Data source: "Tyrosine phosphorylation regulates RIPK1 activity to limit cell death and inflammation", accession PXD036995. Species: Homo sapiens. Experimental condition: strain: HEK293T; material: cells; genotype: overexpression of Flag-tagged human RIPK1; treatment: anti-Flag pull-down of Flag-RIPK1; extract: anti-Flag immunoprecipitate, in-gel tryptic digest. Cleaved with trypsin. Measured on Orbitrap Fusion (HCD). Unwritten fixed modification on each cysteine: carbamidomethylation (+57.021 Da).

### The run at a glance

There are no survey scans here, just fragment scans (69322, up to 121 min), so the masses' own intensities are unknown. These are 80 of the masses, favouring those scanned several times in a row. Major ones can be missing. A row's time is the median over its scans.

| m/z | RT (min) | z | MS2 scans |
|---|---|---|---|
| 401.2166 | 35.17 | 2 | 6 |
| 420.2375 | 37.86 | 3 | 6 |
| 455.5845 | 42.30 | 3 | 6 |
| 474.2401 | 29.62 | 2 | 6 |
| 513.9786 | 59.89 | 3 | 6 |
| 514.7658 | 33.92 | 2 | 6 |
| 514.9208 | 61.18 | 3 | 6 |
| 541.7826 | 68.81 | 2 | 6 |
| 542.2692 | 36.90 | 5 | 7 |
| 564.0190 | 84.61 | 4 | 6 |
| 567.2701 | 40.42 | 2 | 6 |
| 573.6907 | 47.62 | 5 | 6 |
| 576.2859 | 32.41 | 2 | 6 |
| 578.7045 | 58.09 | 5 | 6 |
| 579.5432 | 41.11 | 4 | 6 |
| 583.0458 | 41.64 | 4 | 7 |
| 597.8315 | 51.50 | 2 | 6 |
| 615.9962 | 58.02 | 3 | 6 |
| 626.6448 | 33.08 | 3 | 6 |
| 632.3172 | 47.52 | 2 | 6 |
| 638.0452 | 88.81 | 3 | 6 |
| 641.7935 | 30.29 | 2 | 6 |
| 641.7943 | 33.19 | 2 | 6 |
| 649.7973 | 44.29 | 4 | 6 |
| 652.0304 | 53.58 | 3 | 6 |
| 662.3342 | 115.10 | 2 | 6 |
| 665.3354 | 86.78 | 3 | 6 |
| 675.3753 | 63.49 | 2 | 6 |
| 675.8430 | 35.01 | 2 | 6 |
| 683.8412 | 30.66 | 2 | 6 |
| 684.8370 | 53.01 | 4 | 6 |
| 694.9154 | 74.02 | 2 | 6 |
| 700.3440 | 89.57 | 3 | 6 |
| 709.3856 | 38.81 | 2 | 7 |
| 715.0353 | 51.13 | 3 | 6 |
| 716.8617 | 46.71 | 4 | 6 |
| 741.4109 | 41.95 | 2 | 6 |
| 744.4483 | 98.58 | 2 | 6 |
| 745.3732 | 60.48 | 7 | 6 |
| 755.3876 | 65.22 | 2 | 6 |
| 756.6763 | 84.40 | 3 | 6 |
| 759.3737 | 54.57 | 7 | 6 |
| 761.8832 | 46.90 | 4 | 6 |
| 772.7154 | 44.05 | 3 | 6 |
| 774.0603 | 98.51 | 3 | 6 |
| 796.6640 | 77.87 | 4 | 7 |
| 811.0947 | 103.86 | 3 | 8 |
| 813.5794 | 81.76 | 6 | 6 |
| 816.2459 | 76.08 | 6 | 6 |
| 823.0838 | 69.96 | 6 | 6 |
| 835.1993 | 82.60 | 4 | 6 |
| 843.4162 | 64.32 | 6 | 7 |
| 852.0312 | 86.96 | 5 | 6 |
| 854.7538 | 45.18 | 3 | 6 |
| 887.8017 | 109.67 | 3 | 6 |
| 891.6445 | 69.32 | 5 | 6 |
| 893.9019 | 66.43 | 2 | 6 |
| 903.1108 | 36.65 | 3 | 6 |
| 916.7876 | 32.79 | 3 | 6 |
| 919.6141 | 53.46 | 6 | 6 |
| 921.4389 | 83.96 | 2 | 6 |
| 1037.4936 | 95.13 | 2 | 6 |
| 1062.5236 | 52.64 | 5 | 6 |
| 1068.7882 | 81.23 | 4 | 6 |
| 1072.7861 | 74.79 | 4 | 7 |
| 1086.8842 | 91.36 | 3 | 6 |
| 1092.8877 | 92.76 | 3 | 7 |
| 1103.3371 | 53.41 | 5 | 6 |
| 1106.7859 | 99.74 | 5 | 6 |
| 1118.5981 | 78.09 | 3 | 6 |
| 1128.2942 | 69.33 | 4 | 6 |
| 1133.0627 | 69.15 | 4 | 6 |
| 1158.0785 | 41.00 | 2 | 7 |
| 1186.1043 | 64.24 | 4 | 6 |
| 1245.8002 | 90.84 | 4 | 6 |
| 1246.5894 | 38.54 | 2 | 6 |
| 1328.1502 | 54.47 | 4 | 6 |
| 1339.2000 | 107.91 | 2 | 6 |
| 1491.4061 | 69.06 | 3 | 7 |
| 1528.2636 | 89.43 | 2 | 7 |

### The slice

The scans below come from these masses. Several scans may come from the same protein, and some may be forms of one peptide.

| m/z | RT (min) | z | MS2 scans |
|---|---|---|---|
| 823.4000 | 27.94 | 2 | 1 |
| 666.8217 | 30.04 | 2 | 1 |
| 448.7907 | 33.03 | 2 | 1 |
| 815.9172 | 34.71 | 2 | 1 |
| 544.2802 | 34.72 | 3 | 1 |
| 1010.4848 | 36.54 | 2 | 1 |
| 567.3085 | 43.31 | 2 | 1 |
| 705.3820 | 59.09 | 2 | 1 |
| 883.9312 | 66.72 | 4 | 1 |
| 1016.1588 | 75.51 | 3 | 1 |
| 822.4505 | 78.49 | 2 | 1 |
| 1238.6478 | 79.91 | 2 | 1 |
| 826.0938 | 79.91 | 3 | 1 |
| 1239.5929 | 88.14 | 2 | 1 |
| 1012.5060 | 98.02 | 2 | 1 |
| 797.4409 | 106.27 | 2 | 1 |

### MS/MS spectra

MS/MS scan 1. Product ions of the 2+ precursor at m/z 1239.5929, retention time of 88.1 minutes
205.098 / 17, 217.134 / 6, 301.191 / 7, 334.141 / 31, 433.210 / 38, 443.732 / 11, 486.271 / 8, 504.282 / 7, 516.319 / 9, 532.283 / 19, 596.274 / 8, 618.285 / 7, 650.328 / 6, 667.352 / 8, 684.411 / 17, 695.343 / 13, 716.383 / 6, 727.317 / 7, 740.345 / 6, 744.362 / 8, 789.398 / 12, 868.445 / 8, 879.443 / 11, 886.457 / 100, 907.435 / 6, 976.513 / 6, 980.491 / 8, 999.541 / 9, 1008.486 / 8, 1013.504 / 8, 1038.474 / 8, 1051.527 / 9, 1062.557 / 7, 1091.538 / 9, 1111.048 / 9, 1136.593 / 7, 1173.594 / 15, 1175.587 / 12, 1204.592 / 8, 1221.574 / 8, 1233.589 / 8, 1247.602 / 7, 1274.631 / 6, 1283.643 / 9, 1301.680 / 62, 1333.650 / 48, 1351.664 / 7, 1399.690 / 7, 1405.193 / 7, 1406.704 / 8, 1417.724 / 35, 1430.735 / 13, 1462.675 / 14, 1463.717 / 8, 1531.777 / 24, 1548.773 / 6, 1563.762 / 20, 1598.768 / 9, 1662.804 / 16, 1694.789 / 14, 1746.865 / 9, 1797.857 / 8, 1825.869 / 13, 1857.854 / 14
Interpreted peaks: none
Ranking: no peptide assigned

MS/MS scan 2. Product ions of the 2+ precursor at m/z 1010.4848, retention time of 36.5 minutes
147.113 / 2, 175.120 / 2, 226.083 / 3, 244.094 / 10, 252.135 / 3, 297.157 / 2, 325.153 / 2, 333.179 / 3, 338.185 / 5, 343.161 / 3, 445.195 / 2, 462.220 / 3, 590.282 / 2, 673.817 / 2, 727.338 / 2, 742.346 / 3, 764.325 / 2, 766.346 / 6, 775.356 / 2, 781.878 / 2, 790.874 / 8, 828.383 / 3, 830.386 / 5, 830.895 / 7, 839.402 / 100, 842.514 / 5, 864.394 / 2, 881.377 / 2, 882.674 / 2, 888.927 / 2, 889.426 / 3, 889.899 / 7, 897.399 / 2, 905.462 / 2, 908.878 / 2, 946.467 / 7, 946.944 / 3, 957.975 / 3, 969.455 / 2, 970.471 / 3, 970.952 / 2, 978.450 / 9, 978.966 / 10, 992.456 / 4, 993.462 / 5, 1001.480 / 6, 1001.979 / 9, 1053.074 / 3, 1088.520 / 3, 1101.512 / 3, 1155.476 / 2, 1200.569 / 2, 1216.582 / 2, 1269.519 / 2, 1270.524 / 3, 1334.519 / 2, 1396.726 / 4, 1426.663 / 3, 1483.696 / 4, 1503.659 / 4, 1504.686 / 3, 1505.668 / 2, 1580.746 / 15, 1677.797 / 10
Interpreted peaks:
  147.113 y1 +K
  333.179 y3 +GE
  462.220 y4 +E
  590.282 y5 +Q
  727.338 y6 +H
  828.383 y7 +T
  1101.512 y9 +CI
  1200.569 y10 +V
  1426.663 y12 +PE
  1483.696 y13 +G
  742.346 y13^2
  1580.746 y14 +P
  790.874 y14^2
  1677.797 y15 +P
  839.402 y15^2
  888.927 y16^2 +V
  244.094 b2 +EN
  343.161 b3 +V
  445.195 y4-NH3
  781.878 y14-H2O^2
  830.386 y15-H2O^2
  830.895 y15-NH3^2
  226.083 b2-H2O
  325.153 b3-H2O
  864.394 b16-NH3^2
  1001.480 parent-H2O^2
  1001.979 parent-NH3^2
  252.135 int PPG
  889.426 y16^2 iso1
Ranking: {"ENVPPGPEVCITHQEGEK": 0.99}

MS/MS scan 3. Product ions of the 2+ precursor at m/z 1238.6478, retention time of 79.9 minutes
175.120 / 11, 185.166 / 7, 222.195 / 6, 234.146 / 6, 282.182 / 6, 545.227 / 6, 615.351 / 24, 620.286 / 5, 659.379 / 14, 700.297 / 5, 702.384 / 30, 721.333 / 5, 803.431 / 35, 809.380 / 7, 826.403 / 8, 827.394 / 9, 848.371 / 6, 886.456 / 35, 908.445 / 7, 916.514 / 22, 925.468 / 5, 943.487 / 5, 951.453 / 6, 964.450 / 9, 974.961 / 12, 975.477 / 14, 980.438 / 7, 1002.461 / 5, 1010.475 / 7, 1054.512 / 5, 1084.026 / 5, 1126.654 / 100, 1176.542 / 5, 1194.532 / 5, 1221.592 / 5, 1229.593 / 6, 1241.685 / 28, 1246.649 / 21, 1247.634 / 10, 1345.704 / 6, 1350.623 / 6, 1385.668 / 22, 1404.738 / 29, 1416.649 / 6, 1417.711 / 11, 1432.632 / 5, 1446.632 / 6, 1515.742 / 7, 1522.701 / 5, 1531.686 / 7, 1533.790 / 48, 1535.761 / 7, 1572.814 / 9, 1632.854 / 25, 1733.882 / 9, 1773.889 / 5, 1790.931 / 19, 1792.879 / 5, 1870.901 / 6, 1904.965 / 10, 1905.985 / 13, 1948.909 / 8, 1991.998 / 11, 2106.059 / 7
Interpreted peaks:
  175.120 y1 +R
  615.351 y5
  702.384 y6 +S
  803.431 y7 +T
  916.514 y8 +L
  1126.654 y10 +PL
  1241.685 y11 +D
  1404.738 y12 +Y
  1533.790 y13 +E
  1632.854 y14 +V
  1733.882 y15 +T
  1790.931 y16 +G
  1904.965 y17 +N
  1991.998 y18 +S
  2106.059 y19 +N
  943.487 b10
  1350.623 b13 +EYD
  1773.889 y16-NH3
  282.182 b3-H2O
  826.403 b9-H2O
  827.394 b9-NH3
  925.468 b10-H2O
  1054.512 b11-H2O
Ranking: {"VSLANSNGTVEYDPLLTSPETLR": 0.99}

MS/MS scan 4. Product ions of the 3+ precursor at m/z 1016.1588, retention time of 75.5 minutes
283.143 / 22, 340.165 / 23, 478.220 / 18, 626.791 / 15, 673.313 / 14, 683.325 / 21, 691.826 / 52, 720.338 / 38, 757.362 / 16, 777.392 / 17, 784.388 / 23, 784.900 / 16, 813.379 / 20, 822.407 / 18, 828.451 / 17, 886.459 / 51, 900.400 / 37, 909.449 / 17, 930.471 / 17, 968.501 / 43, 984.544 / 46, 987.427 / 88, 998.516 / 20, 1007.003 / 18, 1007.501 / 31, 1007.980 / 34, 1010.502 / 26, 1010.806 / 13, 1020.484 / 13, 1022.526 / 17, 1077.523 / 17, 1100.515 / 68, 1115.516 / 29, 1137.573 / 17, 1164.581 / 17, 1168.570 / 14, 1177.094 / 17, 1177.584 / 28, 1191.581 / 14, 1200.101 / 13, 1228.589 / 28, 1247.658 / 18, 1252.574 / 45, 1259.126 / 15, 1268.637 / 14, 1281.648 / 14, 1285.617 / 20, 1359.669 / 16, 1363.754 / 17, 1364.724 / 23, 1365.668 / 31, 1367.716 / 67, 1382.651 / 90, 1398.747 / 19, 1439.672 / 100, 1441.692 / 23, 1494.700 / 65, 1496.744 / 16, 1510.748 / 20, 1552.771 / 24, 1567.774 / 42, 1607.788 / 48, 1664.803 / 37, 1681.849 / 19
Interpreted peaks:
  478.220 y4
  813.379 y7 +STF
  900.400 y8 +S
  987.427 y9 +S
  1100.515 y10 +L
  1228.589 y11 +Q
  1285.617 y12 +G
  1382.651 y13 +P
  691.826 y13^2
  1439.672 y14 +G
  720.338 y14^2
  1552.771 y15 +I
  822.407 b7
  909.449 b8 +S
  1022.526 b9 +L
  1252.574 b11 +DD
  626.791 b11^2
  1365.668 b12 +L
  683.325 b12^2
  1494.700 b13 +E
  1607.788 b14 +I
  1664.803 b15 +G
  1441.692 b27-H2O^2
  283.143 int PGQ
  340.165 int GPGQ
Ranking: {"KISENSYSLDDLEIGPGQLSSSTFDSEK": 0.90}

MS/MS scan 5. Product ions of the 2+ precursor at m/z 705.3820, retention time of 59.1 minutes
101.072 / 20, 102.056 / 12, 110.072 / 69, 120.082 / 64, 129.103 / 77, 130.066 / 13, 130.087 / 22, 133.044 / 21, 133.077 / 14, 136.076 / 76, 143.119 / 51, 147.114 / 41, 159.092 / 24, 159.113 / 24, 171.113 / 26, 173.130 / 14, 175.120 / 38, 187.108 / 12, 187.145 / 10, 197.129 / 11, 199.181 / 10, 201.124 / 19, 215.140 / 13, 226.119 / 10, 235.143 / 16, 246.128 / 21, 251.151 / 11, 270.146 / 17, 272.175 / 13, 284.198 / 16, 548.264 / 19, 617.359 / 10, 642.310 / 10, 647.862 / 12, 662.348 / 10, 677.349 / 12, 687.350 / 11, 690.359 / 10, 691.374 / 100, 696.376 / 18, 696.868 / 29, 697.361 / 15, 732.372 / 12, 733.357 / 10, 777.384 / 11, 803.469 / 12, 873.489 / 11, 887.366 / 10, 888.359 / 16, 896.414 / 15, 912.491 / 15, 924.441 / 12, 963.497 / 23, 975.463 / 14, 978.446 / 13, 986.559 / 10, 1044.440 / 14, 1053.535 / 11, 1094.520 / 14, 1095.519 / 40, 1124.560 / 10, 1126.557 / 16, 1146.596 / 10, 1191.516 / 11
Interpreted peaks:
  147.114 y1 +K
  617.359 y6
  803.469 y8 +SV
  963.497 y9 +C
  1126.557 y10 +Y
  171.113 b2 +GI
  284.198 b3 +L
  129.103 y1-H2O
  130.087 y1-NH3
  143.119 a2
  696.376 parent-H2O^2
  696.868 parent-NH3^2
  133.044 C(cam) immonium
  136.076 Y immonium
Ranking: {"GILYCSVALATNK": 0.99}

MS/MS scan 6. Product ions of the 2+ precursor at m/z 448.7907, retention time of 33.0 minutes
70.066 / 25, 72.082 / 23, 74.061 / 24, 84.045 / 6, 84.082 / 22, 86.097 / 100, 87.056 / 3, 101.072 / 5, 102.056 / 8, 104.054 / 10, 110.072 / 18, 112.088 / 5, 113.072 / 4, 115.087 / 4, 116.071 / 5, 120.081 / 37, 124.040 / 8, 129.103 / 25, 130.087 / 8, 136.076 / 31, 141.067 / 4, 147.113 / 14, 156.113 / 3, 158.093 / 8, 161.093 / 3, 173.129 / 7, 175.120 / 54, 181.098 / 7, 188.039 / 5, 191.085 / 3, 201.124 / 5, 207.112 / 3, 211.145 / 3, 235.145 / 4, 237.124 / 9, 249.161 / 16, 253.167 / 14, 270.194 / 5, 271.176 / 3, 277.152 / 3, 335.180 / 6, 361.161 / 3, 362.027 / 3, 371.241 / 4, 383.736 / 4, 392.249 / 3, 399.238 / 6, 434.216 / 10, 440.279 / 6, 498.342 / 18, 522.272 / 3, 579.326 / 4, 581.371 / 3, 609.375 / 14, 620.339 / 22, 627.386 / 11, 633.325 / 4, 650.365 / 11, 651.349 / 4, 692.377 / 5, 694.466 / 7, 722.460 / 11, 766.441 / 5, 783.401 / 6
Interpreted peaks:
  175.120 y1 +R
  498.342 y4 +PLL
  627.386 y5 +E
  392.249 y6^2 +R
  270.194 b2 +LR
  399.238 b3 +E
  609.375 b5 +PL
  722.460 b6 +L
  158.093 y1-NH3
  271.176 y2-NH3
  383.736 y6-NH3^2
  253.167 b2-NH3
  371.241 a3
  694.466 a6
  440.279 parent-NH3^2
  70.066 P immonium
  84.045 E-H2O immonium
  86.097 L/I immonium
  102.056 E immonium
  112.088 R-NH3 immonium
Ranking: {"LREPLLR": 0.99}

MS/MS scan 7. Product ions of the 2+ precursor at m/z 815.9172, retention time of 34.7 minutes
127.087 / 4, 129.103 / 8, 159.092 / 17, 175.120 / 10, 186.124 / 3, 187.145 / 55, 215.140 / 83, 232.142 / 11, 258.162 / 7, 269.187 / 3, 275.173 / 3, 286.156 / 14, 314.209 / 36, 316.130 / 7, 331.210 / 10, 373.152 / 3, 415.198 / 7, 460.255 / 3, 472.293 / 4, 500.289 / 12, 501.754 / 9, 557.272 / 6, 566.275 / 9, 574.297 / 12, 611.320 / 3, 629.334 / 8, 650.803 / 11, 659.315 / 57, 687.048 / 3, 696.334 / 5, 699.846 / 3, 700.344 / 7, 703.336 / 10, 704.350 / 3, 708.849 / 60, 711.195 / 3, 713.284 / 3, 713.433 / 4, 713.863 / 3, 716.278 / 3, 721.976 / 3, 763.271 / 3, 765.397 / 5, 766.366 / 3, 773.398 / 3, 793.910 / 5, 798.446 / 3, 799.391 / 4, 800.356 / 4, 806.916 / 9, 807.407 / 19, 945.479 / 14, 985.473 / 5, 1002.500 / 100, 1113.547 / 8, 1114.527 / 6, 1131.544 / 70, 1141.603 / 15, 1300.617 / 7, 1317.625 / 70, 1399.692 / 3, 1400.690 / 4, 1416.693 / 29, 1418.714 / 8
Interpreted peaks:
  175.120 y1 +R
  232.142 y2 +G
  331.210 y3 +V
  460.255 y4 +E
  574.297 y5 +N
  703.336 y6 +E
  945.479 y8 +KN
  1002.500 y9 +G
  501.754 y9^2
  1131.544 y10 +E
  566.275 y10^2
  1317.625 y11 +W
  659.315 y11^2
  1416.693 y12 +V
  708.849 y12^2
  765.397 y13^2 +I
  215.140 b2 +TI
  314.209 b3 +V
  500.289 b4 +W
  629.334 b5 +E
  1300.617 b11
  1399.692 b12 +V
  700.344 b12^2
  557.272 y5-NH3
  800.356 y7-NH3
  985.473 y9-NH3
  1114.527 y10-NH3
  699.846 y12-H2O^2
  611.320 b5-H2O
  187.145 a2
  472.293 a4
  806.916 parent-H2O^2
  807.407 parent-NH3^2
  186.124 int GK
  258.162 int VW-CO
  286.156 int VW
  316.130 int WE
  373.152 int WEG
  415.198 int VWE
  159.092 W immonium
  1400.690 b12 iso1
Ranking: {"TIVWEGKNENEVGR": 0.99}

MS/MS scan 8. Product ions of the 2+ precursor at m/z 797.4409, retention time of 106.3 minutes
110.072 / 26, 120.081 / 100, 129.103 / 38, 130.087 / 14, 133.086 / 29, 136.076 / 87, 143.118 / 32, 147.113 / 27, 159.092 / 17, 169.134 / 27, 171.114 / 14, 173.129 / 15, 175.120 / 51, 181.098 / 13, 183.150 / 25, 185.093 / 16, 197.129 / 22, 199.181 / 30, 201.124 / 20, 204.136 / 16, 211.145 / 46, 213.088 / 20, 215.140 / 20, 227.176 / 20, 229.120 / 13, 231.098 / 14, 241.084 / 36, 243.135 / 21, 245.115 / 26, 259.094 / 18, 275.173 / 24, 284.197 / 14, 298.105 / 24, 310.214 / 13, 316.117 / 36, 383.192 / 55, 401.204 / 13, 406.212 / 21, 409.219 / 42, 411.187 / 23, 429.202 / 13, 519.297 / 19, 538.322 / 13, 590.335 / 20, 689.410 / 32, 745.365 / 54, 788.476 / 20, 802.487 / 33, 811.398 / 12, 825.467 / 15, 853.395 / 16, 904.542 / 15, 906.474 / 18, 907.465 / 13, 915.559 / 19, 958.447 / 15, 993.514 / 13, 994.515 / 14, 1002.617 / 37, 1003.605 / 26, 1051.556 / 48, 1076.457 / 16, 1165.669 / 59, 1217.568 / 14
Interpreted peaks:
  147.113 y1 +K
  204.136 y2 +G
  275.173 y3 +A
  406.212 y4 +M
  519.297 y5 +L
  590.335 y6 +A
  689.410 y7 +V
  802.487 y8 +L
  915.559 y9 +I
  1002.617 y10 +S
  1165.669 y11 +Y
  259.094 b2 +EE
  316.117 b3 +G
  429.202 b4 +I
  129.103 y1-H2O
  130.087 y1-NH3
  241.084 b2-H2O
  298.105 b3-H2O
  411.187 b4-H2O
  231.098 a2
  401.204 a4
  284.197 int LVA
  136.076 Y immonium
Ranking: {"EEGIYSILVALMAGK": 0.99}

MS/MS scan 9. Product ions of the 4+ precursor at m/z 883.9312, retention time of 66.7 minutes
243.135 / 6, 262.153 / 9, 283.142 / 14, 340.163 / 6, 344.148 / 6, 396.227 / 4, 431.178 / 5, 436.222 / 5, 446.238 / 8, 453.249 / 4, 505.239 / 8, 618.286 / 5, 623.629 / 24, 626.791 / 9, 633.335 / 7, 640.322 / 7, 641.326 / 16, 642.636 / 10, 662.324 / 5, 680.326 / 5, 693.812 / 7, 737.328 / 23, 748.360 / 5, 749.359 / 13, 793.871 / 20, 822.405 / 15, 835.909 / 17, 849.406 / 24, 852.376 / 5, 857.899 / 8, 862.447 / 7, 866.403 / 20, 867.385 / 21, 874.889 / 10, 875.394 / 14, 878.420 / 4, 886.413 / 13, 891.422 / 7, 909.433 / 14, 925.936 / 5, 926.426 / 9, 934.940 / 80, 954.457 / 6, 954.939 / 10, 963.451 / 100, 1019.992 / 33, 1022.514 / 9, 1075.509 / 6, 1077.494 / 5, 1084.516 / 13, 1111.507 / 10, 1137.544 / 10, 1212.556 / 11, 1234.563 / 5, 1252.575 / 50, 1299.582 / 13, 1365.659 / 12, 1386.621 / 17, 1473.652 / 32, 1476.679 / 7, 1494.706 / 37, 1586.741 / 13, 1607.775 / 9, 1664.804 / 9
Relative to scan 4, this peptide measures about 486.24 Da heavier. Recurring here: that scan's b8, b9, b11, b11^2, b12, b13, b14 and b15. Shifted by that mass, divided by the ion's charge: scan 4's y8 to 1386.621 (y12 here), y9 to 1473.652 (y13 here), y10 to 1586.741 (y14 here), y13^2 to 934.940 (y17^2 here), y14^2 to 963.451 (y18^2 here).
Interpreted peaks:
  262.153 y2 +SR
  505.239 y4 +NE
  633.335 y5 +K
  849.406 y7 +SE
  1111.507 y9 +FD
  1212.556 y10 +T
  1299.582 y11 +S
  1386.621 y12 +S
  693.812 y12^2
  1473.652 y13 +S
  737.328 y13^2
  1586.741 y14 +L
  793.871 y14^2
  857.899 y15^2 +Q
  886.413 y16^2 +G
  934.940 y17^2 +P
  623.629 y17^3
  963.451 y18^2 +G
  642.636 y18^3
  1019.992 y19^2 +I
  680.326 y19^3
  1084.516 y20^2 +E
  822.405 b7
  909.433 b8 +S
  1022.514 b9 +L
  1137.544 b10 +D
  1252.575 b11 +D
  626.791 b11^2
  1365.659 b12 +L
  1494.706 b13 +E
  1607.775 b14 +I
  1664.804 b15 +G
  925.936 y17-H2O^2
  926.426 y17-NH3^2
  954.939 y18-NH3^2
  1075.509 y20-H2O^2
  641.326 b6-H2O
  891.422 b8-H2O
  1234.563 b11-H2O
  1476.679 b13-H2O
  243.135 int LE
  283.142 int PGQ
  340.163 int GPGQ
  344.148 int LDD
  396.227 int PGQL
  431.178 int SLDD
Ranking: {"KISENSYSLDDLEIGPGQLSSSTFDSEKNESR": 0.90}

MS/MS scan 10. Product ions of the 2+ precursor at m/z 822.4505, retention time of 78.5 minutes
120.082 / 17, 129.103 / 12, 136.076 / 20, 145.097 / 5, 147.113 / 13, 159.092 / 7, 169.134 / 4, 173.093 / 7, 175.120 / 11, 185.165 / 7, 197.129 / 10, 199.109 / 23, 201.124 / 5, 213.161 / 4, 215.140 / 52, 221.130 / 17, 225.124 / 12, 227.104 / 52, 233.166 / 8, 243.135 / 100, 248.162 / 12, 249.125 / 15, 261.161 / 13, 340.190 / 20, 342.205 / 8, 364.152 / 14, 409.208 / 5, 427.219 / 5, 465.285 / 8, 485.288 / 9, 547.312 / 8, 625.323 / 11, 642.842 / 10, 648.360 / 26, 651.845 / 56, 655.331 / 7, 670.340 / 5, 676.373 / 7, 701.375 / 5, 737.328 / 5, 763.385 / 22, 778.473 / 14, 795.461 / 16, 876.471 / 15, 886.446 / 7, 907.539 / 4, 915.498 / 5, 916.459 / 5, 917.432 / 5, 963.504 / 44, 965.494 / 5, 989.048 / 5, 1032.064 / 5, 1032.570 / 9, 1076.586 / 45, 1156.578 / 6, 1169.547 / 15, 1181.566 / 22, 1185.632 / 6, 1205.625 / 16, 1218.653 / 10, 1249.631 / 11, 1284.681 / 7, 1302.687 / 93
Interpreted peaks:
  147.113 y1 +K
  547.312 y5
  648.360 y6 +T
  763.385 y7 +D
  876.471 y8 +L
  963.504 y9 +S
  1076.586 y10 +L
  1205.625 y11 +E
  1302.687 y12 +P
  651.845 y12^2
  701.375 y13^2 +V
  243.135 b2 +EL
  342.205 b3 +V
  129.103 y1-H2O
  1284.681 y12-H2O
  642.842 y12-H2O^2
  225.124 b2-H2O
  215.140 a2
  169.134 int VP-CO
  185.165 int LV-CO
  197.129 int VP
  199.109 int PE-CO
  201.124 int LS
  213.161 int LV
  227.104 int PE
  340.190 int PEL
  427.219 int PELS
  655.331 int PELSLD
Ranking: {"ELVPELSLDTGTLEK": 0.99}

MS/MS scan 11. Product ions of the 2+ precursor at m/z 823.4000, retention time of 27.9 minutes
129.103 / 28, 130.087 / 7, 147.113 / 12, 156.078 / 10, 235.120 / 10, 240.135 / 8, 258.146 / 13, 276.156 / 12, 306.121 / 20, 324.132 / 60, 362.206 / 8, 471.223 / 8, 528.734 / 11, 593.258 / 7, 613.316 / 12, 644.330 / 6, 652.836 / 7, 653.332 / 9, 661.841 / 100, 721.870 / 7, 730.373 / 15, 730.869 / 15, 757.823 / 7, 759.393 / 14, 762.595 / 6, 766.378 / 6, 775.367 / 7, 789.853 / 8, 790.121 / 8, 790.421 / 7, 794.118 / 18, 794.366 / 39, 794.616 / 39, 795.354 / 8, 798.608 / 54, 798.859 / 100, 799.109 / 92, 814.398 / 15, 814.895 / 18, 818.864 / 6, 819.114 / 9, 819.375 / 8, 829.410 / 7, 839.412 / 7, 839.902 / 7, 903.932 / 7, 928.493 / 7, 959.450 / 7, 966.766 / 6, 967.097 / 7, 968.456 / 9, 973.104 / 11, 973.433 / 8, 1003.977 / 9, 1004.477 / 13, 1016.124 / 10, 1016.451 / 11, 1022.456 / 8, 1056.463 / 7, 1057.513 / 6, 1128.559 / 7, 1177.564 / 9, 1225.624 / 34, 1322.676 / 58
Interpreted peaks:
  147.113 y1 +K
  362.206 y4 +SGA
  928.493 y10
  1128.559 y12 +AE
  1225.624 y13 +P
  613.316 y13^2
  1322.676 y14 +P
  661.841 y14^2
  730.373 y15^2 +H
  324.132 b3 +ADH
  129.103 y1-H2O
  130.087 y1-NH3
  258.146 y3-NH3
  652.836 y14-H2O^2
  653.332 y14-NH3^2
  306.121 b3-H2O
  814.398 parent-H2O^2
  814.895 parent-NH3^2
  730.869 y15^2 iso1
Ranking: {"ADHPPAEVTSHAASGAK": 0.90}

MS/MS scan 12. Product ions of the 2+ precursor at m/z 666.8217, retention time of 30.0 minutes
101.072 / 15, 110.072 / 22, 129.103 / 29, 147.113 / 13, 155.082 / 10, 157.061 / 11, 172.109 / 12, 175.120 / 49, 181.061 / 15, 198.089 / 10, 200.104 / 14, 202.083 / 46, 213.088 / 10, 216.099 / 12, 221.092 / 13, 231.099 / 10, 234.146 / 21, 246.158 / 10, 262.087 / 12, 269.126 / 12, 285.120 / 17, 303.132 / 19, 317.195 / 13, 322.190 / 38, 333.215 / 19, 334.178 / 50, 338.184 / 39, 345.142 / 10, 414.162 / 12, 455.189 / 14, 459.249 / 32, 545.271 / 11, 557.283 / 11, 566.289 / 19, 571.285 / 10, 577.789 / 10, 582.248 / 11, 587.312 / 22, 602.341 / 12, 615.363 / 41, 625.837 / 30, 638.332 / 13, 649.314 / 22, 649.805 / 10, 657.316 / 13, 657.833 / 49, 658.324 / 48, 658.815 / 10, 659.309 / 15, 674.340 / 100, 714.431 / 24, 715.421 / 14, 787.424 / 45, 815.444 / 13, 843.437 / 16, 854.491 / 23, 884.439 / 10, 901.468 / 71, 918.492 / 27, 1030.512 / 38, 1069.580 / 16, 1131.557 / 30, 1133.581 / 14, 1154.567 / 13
Interpreted peaks:
  175.120 y1 +R
  322.190 y2 +F
  459.249 y3 +H
  587.312 y4 +Q
  674.340 y5 +S
  787.424 y6 +L
  901.468 y7 +N
  1030.512 y8 +E
  1131.557 y9 +T
  566.289 y9^2
  202.083 b2 +SN
  303.132 b3 +T
  659.309 b6 +ENL
  657.316 y5-NH3
  884.439 y7-NH3
  557.283 y9-H2O^2
  285.120 b3-H2O
  414.162 b4-H2O
  198.089 int NT-H2O
  213.088 int TE-H2O
  216.099 int NT
  231.099 int TE
  345.142 int NTE
  101.072 Q immonium
  110.072 H immonium
Ranking: {"SNTENLSQHFR": 0.99}
Probably co-isolated: QASQGM[Oxidation]VGQLAAR [z=2] - b2 200.104, y2 246.158, y3 317.195, y6 615.363, y7 714.431, y9 918.492, y11 1133.581

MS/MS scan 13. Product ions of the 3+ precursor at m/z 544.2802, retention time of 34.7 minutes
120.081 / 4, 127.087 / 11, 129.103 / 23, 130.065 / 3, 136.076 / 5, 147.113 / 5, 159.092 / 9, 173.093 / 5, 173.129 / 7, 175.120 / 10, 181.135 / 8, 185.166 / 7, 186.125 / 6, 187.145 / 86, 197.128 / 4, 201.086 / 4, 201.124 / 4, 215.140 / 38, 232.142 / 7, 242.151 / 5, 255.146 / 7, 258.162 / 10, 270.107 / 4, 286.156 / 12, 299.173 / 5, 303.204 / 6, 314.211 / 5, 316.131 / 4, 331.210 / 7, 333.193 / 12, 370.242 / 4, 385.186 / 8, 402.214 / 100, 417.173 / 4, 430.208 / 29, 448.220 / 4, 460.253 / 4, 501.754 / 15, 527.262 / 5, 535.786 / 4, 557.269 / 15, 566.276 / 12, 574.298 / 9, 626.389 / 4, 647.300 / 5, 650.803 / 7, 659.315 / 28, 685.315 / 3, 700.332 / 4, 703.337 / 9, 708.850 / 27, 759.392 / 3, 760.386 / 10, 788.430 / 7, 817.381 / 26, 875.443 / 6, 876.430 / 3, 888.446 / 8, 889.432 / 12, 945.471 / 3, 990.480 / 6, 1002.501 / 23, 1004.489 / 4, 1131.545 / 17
The same neutral mass as scan 7, in a different charge state and at about the same time. Shared peaks include that scan's y6, y8, y9, y9^2, y10, y10^2, y11^2 and y12^2.
Interpreted peaks:
  175.120 y1 +R
  232.142 y2 +G
  331.210 y3 +V
  460.253 y4 +E
  574.298 y5 +N
  703.337 y6 +E
  817.381 y7 +N
  945.471 y8 +K
  1002.501 y9 +G
  501.754 y9^2
  1131.545 y10 +E
  566.276 y10^2
  659.315 y11^2 +W
  708.850 y12^2 +V
  215.140 b2 +TI
  314.211 b3 +V
  557.269 y5-NH3
  197.128 b2-H2O
  187.145 a2
  186.125 int GK
  258.162 int VW-CO
  286.156 int VW
  316.131 int WE
  159.092 W immonium
Ranking: {"TIVWEGKNENEVGR": 0.99}

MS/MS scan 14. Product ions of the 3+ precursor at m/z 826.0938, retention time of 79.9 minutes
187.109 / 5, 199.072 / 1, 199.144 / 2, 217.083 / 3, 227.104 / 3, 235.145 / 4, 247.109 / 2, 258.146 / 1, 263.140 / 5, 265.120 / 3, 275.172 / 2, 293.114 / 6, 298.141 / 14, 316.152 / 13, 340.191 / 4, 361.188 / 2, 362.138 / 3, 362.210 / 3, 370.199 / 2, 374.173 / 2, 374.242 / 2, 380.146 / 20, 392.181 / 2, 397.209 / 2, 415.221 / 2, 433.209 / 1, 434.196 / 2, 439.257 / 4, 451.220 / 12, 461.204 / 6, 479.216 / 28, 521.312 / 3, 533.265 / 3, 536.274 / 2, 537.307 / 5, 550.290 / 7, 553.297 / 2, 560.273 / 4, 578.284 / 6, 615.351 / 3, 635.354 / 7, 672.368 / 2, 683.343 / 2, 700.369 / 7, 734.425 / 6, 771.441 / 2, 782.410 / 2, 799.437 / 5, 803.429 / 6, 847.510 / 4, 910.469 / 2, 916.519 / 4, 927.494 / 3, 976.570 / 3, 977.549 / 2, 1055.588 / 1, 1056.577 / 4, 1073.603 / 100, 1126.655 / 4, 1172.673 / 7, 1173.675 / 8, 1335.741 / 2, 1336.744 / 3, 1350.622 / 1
Same neutral mass as scan 3, in a different charge state and at about the same time. Recurring here: scan 3's b13, y5, y7, y8 and y10.
Interpreted peaks:
  615.351 y5
  803.429 y7 +TS
  916.519 y8 +L
  1126.655 y10 +PL
  187.109 b2 +VS
  1350.622 b13
Ranking: {"VSLANSNGTVEYDPLLTSPETLR": 0.60}
Probably co-isolated: VSEYVPEIVNFVQK [z=2] - y2 275.172, b3 316.152, y3 374.242, b4 479.216, y4 521.312, b5 578.284, y5 635.354, y6 734.425, y7 847.510, y9 1073.603, y10 1172.673, y11 1335.741

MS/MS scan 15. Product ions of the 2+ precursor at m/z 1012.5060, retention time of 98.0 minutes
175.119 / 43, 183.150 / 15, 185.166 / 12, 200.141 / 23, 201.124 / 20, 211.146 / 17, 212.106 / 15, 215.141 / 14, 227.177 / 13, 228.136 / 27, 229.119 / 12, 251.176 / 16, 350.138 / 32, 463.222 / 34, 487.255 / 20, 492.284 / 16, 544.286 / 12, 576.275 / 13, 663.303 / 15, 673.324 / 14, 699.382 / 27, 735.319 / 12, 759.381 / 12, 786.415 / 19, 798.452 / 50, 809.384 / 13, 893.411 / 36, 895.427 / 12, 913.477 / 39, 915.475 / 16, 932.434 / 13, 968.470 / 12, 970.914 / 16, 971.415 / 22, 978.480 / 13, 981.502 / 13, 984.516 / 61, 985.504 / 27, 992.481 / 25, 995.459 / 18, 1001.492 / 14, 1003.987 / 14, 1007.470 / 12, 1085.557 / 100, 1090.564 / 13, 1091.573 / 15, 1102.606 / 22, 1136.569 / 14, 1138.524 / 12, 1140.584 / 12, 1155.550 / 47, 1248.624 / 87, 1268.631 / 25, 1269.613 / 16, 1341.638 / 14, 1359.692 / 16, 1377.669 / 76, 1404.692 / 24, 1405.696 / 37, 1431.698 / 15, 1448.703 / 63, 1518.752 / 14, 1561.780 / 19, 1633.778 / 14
Interpreted peaks:
  175.119 y1 +R
  699.382 y7
  798.452 y8 +V
  913.477 y9 +D
  984.516 y10 +A
  1085.557 y11 +T
  1248.624 y12 +Y
  1377.669 y13 +E
  1448.703 y14 +A
  1561.780 y15 +L
  201.124 b2 +IS
  463.222 b4 +FD
  1431.698 y14-NH3
  1003.987 parent-NH3^2
  215.141 int TL
  229.119 int DL
  350.138 int SFD
Ranking: {"ISFDLAEYTADVD[Dehydrated]GVGTLR": 0.50, "ISFDLAEYTADVDGVGT[Dehydrated]LR": 0.35}
Same sequence; the site is what is uncertain.

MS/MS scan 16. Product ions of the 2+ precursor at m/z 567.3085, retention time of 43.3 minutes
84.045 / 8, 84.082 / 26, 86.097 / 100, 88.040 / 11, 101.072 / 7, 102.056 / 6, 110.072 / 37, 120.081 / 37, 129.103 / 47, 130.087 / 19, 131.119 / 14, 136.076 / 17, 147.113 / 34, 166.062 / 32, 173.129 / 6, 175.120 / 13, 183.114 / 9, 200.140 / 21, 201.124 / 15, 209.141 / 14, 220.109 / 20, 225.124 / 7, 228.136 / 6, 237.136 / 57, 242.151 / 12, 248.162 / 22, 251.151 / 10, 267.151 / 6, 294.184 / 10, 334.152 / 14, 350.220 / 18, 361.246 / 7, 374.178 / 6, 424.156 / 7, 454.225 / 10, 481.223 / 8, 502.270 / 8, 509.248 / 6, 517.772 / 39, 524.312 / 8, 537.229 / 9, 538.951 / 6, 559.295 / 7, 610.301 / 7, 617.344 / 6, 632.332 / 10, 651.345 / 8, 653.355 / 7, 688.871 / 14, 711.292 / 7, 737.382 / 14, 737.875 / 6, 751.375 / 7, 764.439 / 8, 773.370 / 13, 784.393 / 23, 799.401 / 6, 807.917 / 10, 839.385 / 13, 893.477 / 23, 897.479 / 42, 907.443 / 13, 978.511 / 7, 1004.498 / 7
Interpreted peaks:
  147.113 y1 +K
  248.162 y2 +T
  361.246 y3 +I
  524.312 y4 +Y
  653.355 y5 +E
  784.393 y6 +M
  897.479 y7 +L
  517.772 y8^2 +H
  237.136 b2 +VH
  350.220 b3 +L
  610.301 b5 +ME
  773.370 b6 +Y
  129.103 y1-H2O
  130.087 y1-NH3
  209.141 a2
  251.151 int HL
  374.178 int LME
  424.156 int MEY
  84.045 E-H2O immonium
  84.082 K-NH3 immonium
  86.097 L/I immonium
  102.056 E immonium
  110.072 H immonium
  136.076 Y immonium
Ranking: {"VHLMEYITK": 0.99}

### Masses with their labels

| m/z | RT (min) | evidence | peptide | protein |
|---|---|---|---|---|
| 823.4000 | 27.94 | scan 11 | ADHPPAEVTSHAASGAK | LIMA1 |
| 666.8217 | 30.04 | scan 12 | SNTENLSQHFR | LIMA1 |
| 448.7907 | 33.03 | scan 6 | LREPLLR | MALT1 |
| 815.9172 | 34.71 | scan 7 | TIVWEGKNENEVGR | GMDS |
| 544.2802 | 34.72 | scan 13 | TIVWEGKNENEVGR | GMDS |
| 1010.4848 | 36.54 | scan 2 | ENVPPGPEVCITHQEGEK | LIMA1 |
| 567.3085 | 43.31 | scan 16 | VHLMEYITK | KCTD6 |
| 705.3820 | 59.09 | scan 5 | GILYCSVALATNK | ATP7A |
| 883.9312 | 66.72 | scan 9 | KISENSYSLDDLEIGPGQLSSSTFDSEKNESR | LIMA1 |
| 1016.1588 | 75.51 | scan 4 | KISENSYSLDDLEIGPGQLSSSTFDSEK | LIMA1 |
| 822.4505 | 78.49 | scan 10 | ELVPELSLDTGTLEK | ATP7A |
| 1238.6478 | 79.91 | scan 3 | VSLANSNGTVEYDPLLTSPETLR | ATP7A |
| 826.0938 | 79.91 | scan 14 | VSLANSNGTVEYDPLLTSPETLR (uncertain) | ATP7A, if the peptide is right |
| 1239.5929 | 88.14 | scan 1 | unknown | - |
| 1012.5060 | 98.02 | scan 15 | ISFDLAEYTADVD[Dehydrated]GVGTLR (site uncertain) | GMDS |
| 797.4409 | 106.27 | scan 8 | EEGIYSILVALMAGK | ATP7A |

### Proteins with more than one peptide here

- Scans 2, 4, 9, 11 and 12: 5 peptides of LIM domain and actin-binding protein 1 (LIMA1, Q9UHB6). These scans cover residues 55-65, 101-117, 223-254 and 307-324 of its 759 residues.
- Scans 3, 5, 8 and 10: 4 peptides of Copper-transporting ATPase 1 (ATP7A, Q04656). These scans cover residues 141-155, 410-432, 513-527 and 591-603 of its 1500 residues. Scan 14 may belong here too.
- Scans 7, 13 and 15: 2 peptides of GDP-mannose 4,6 dehydratase (GMDS, O60547). These scans cover residues 116-134 and 295-308 of its 372 residues.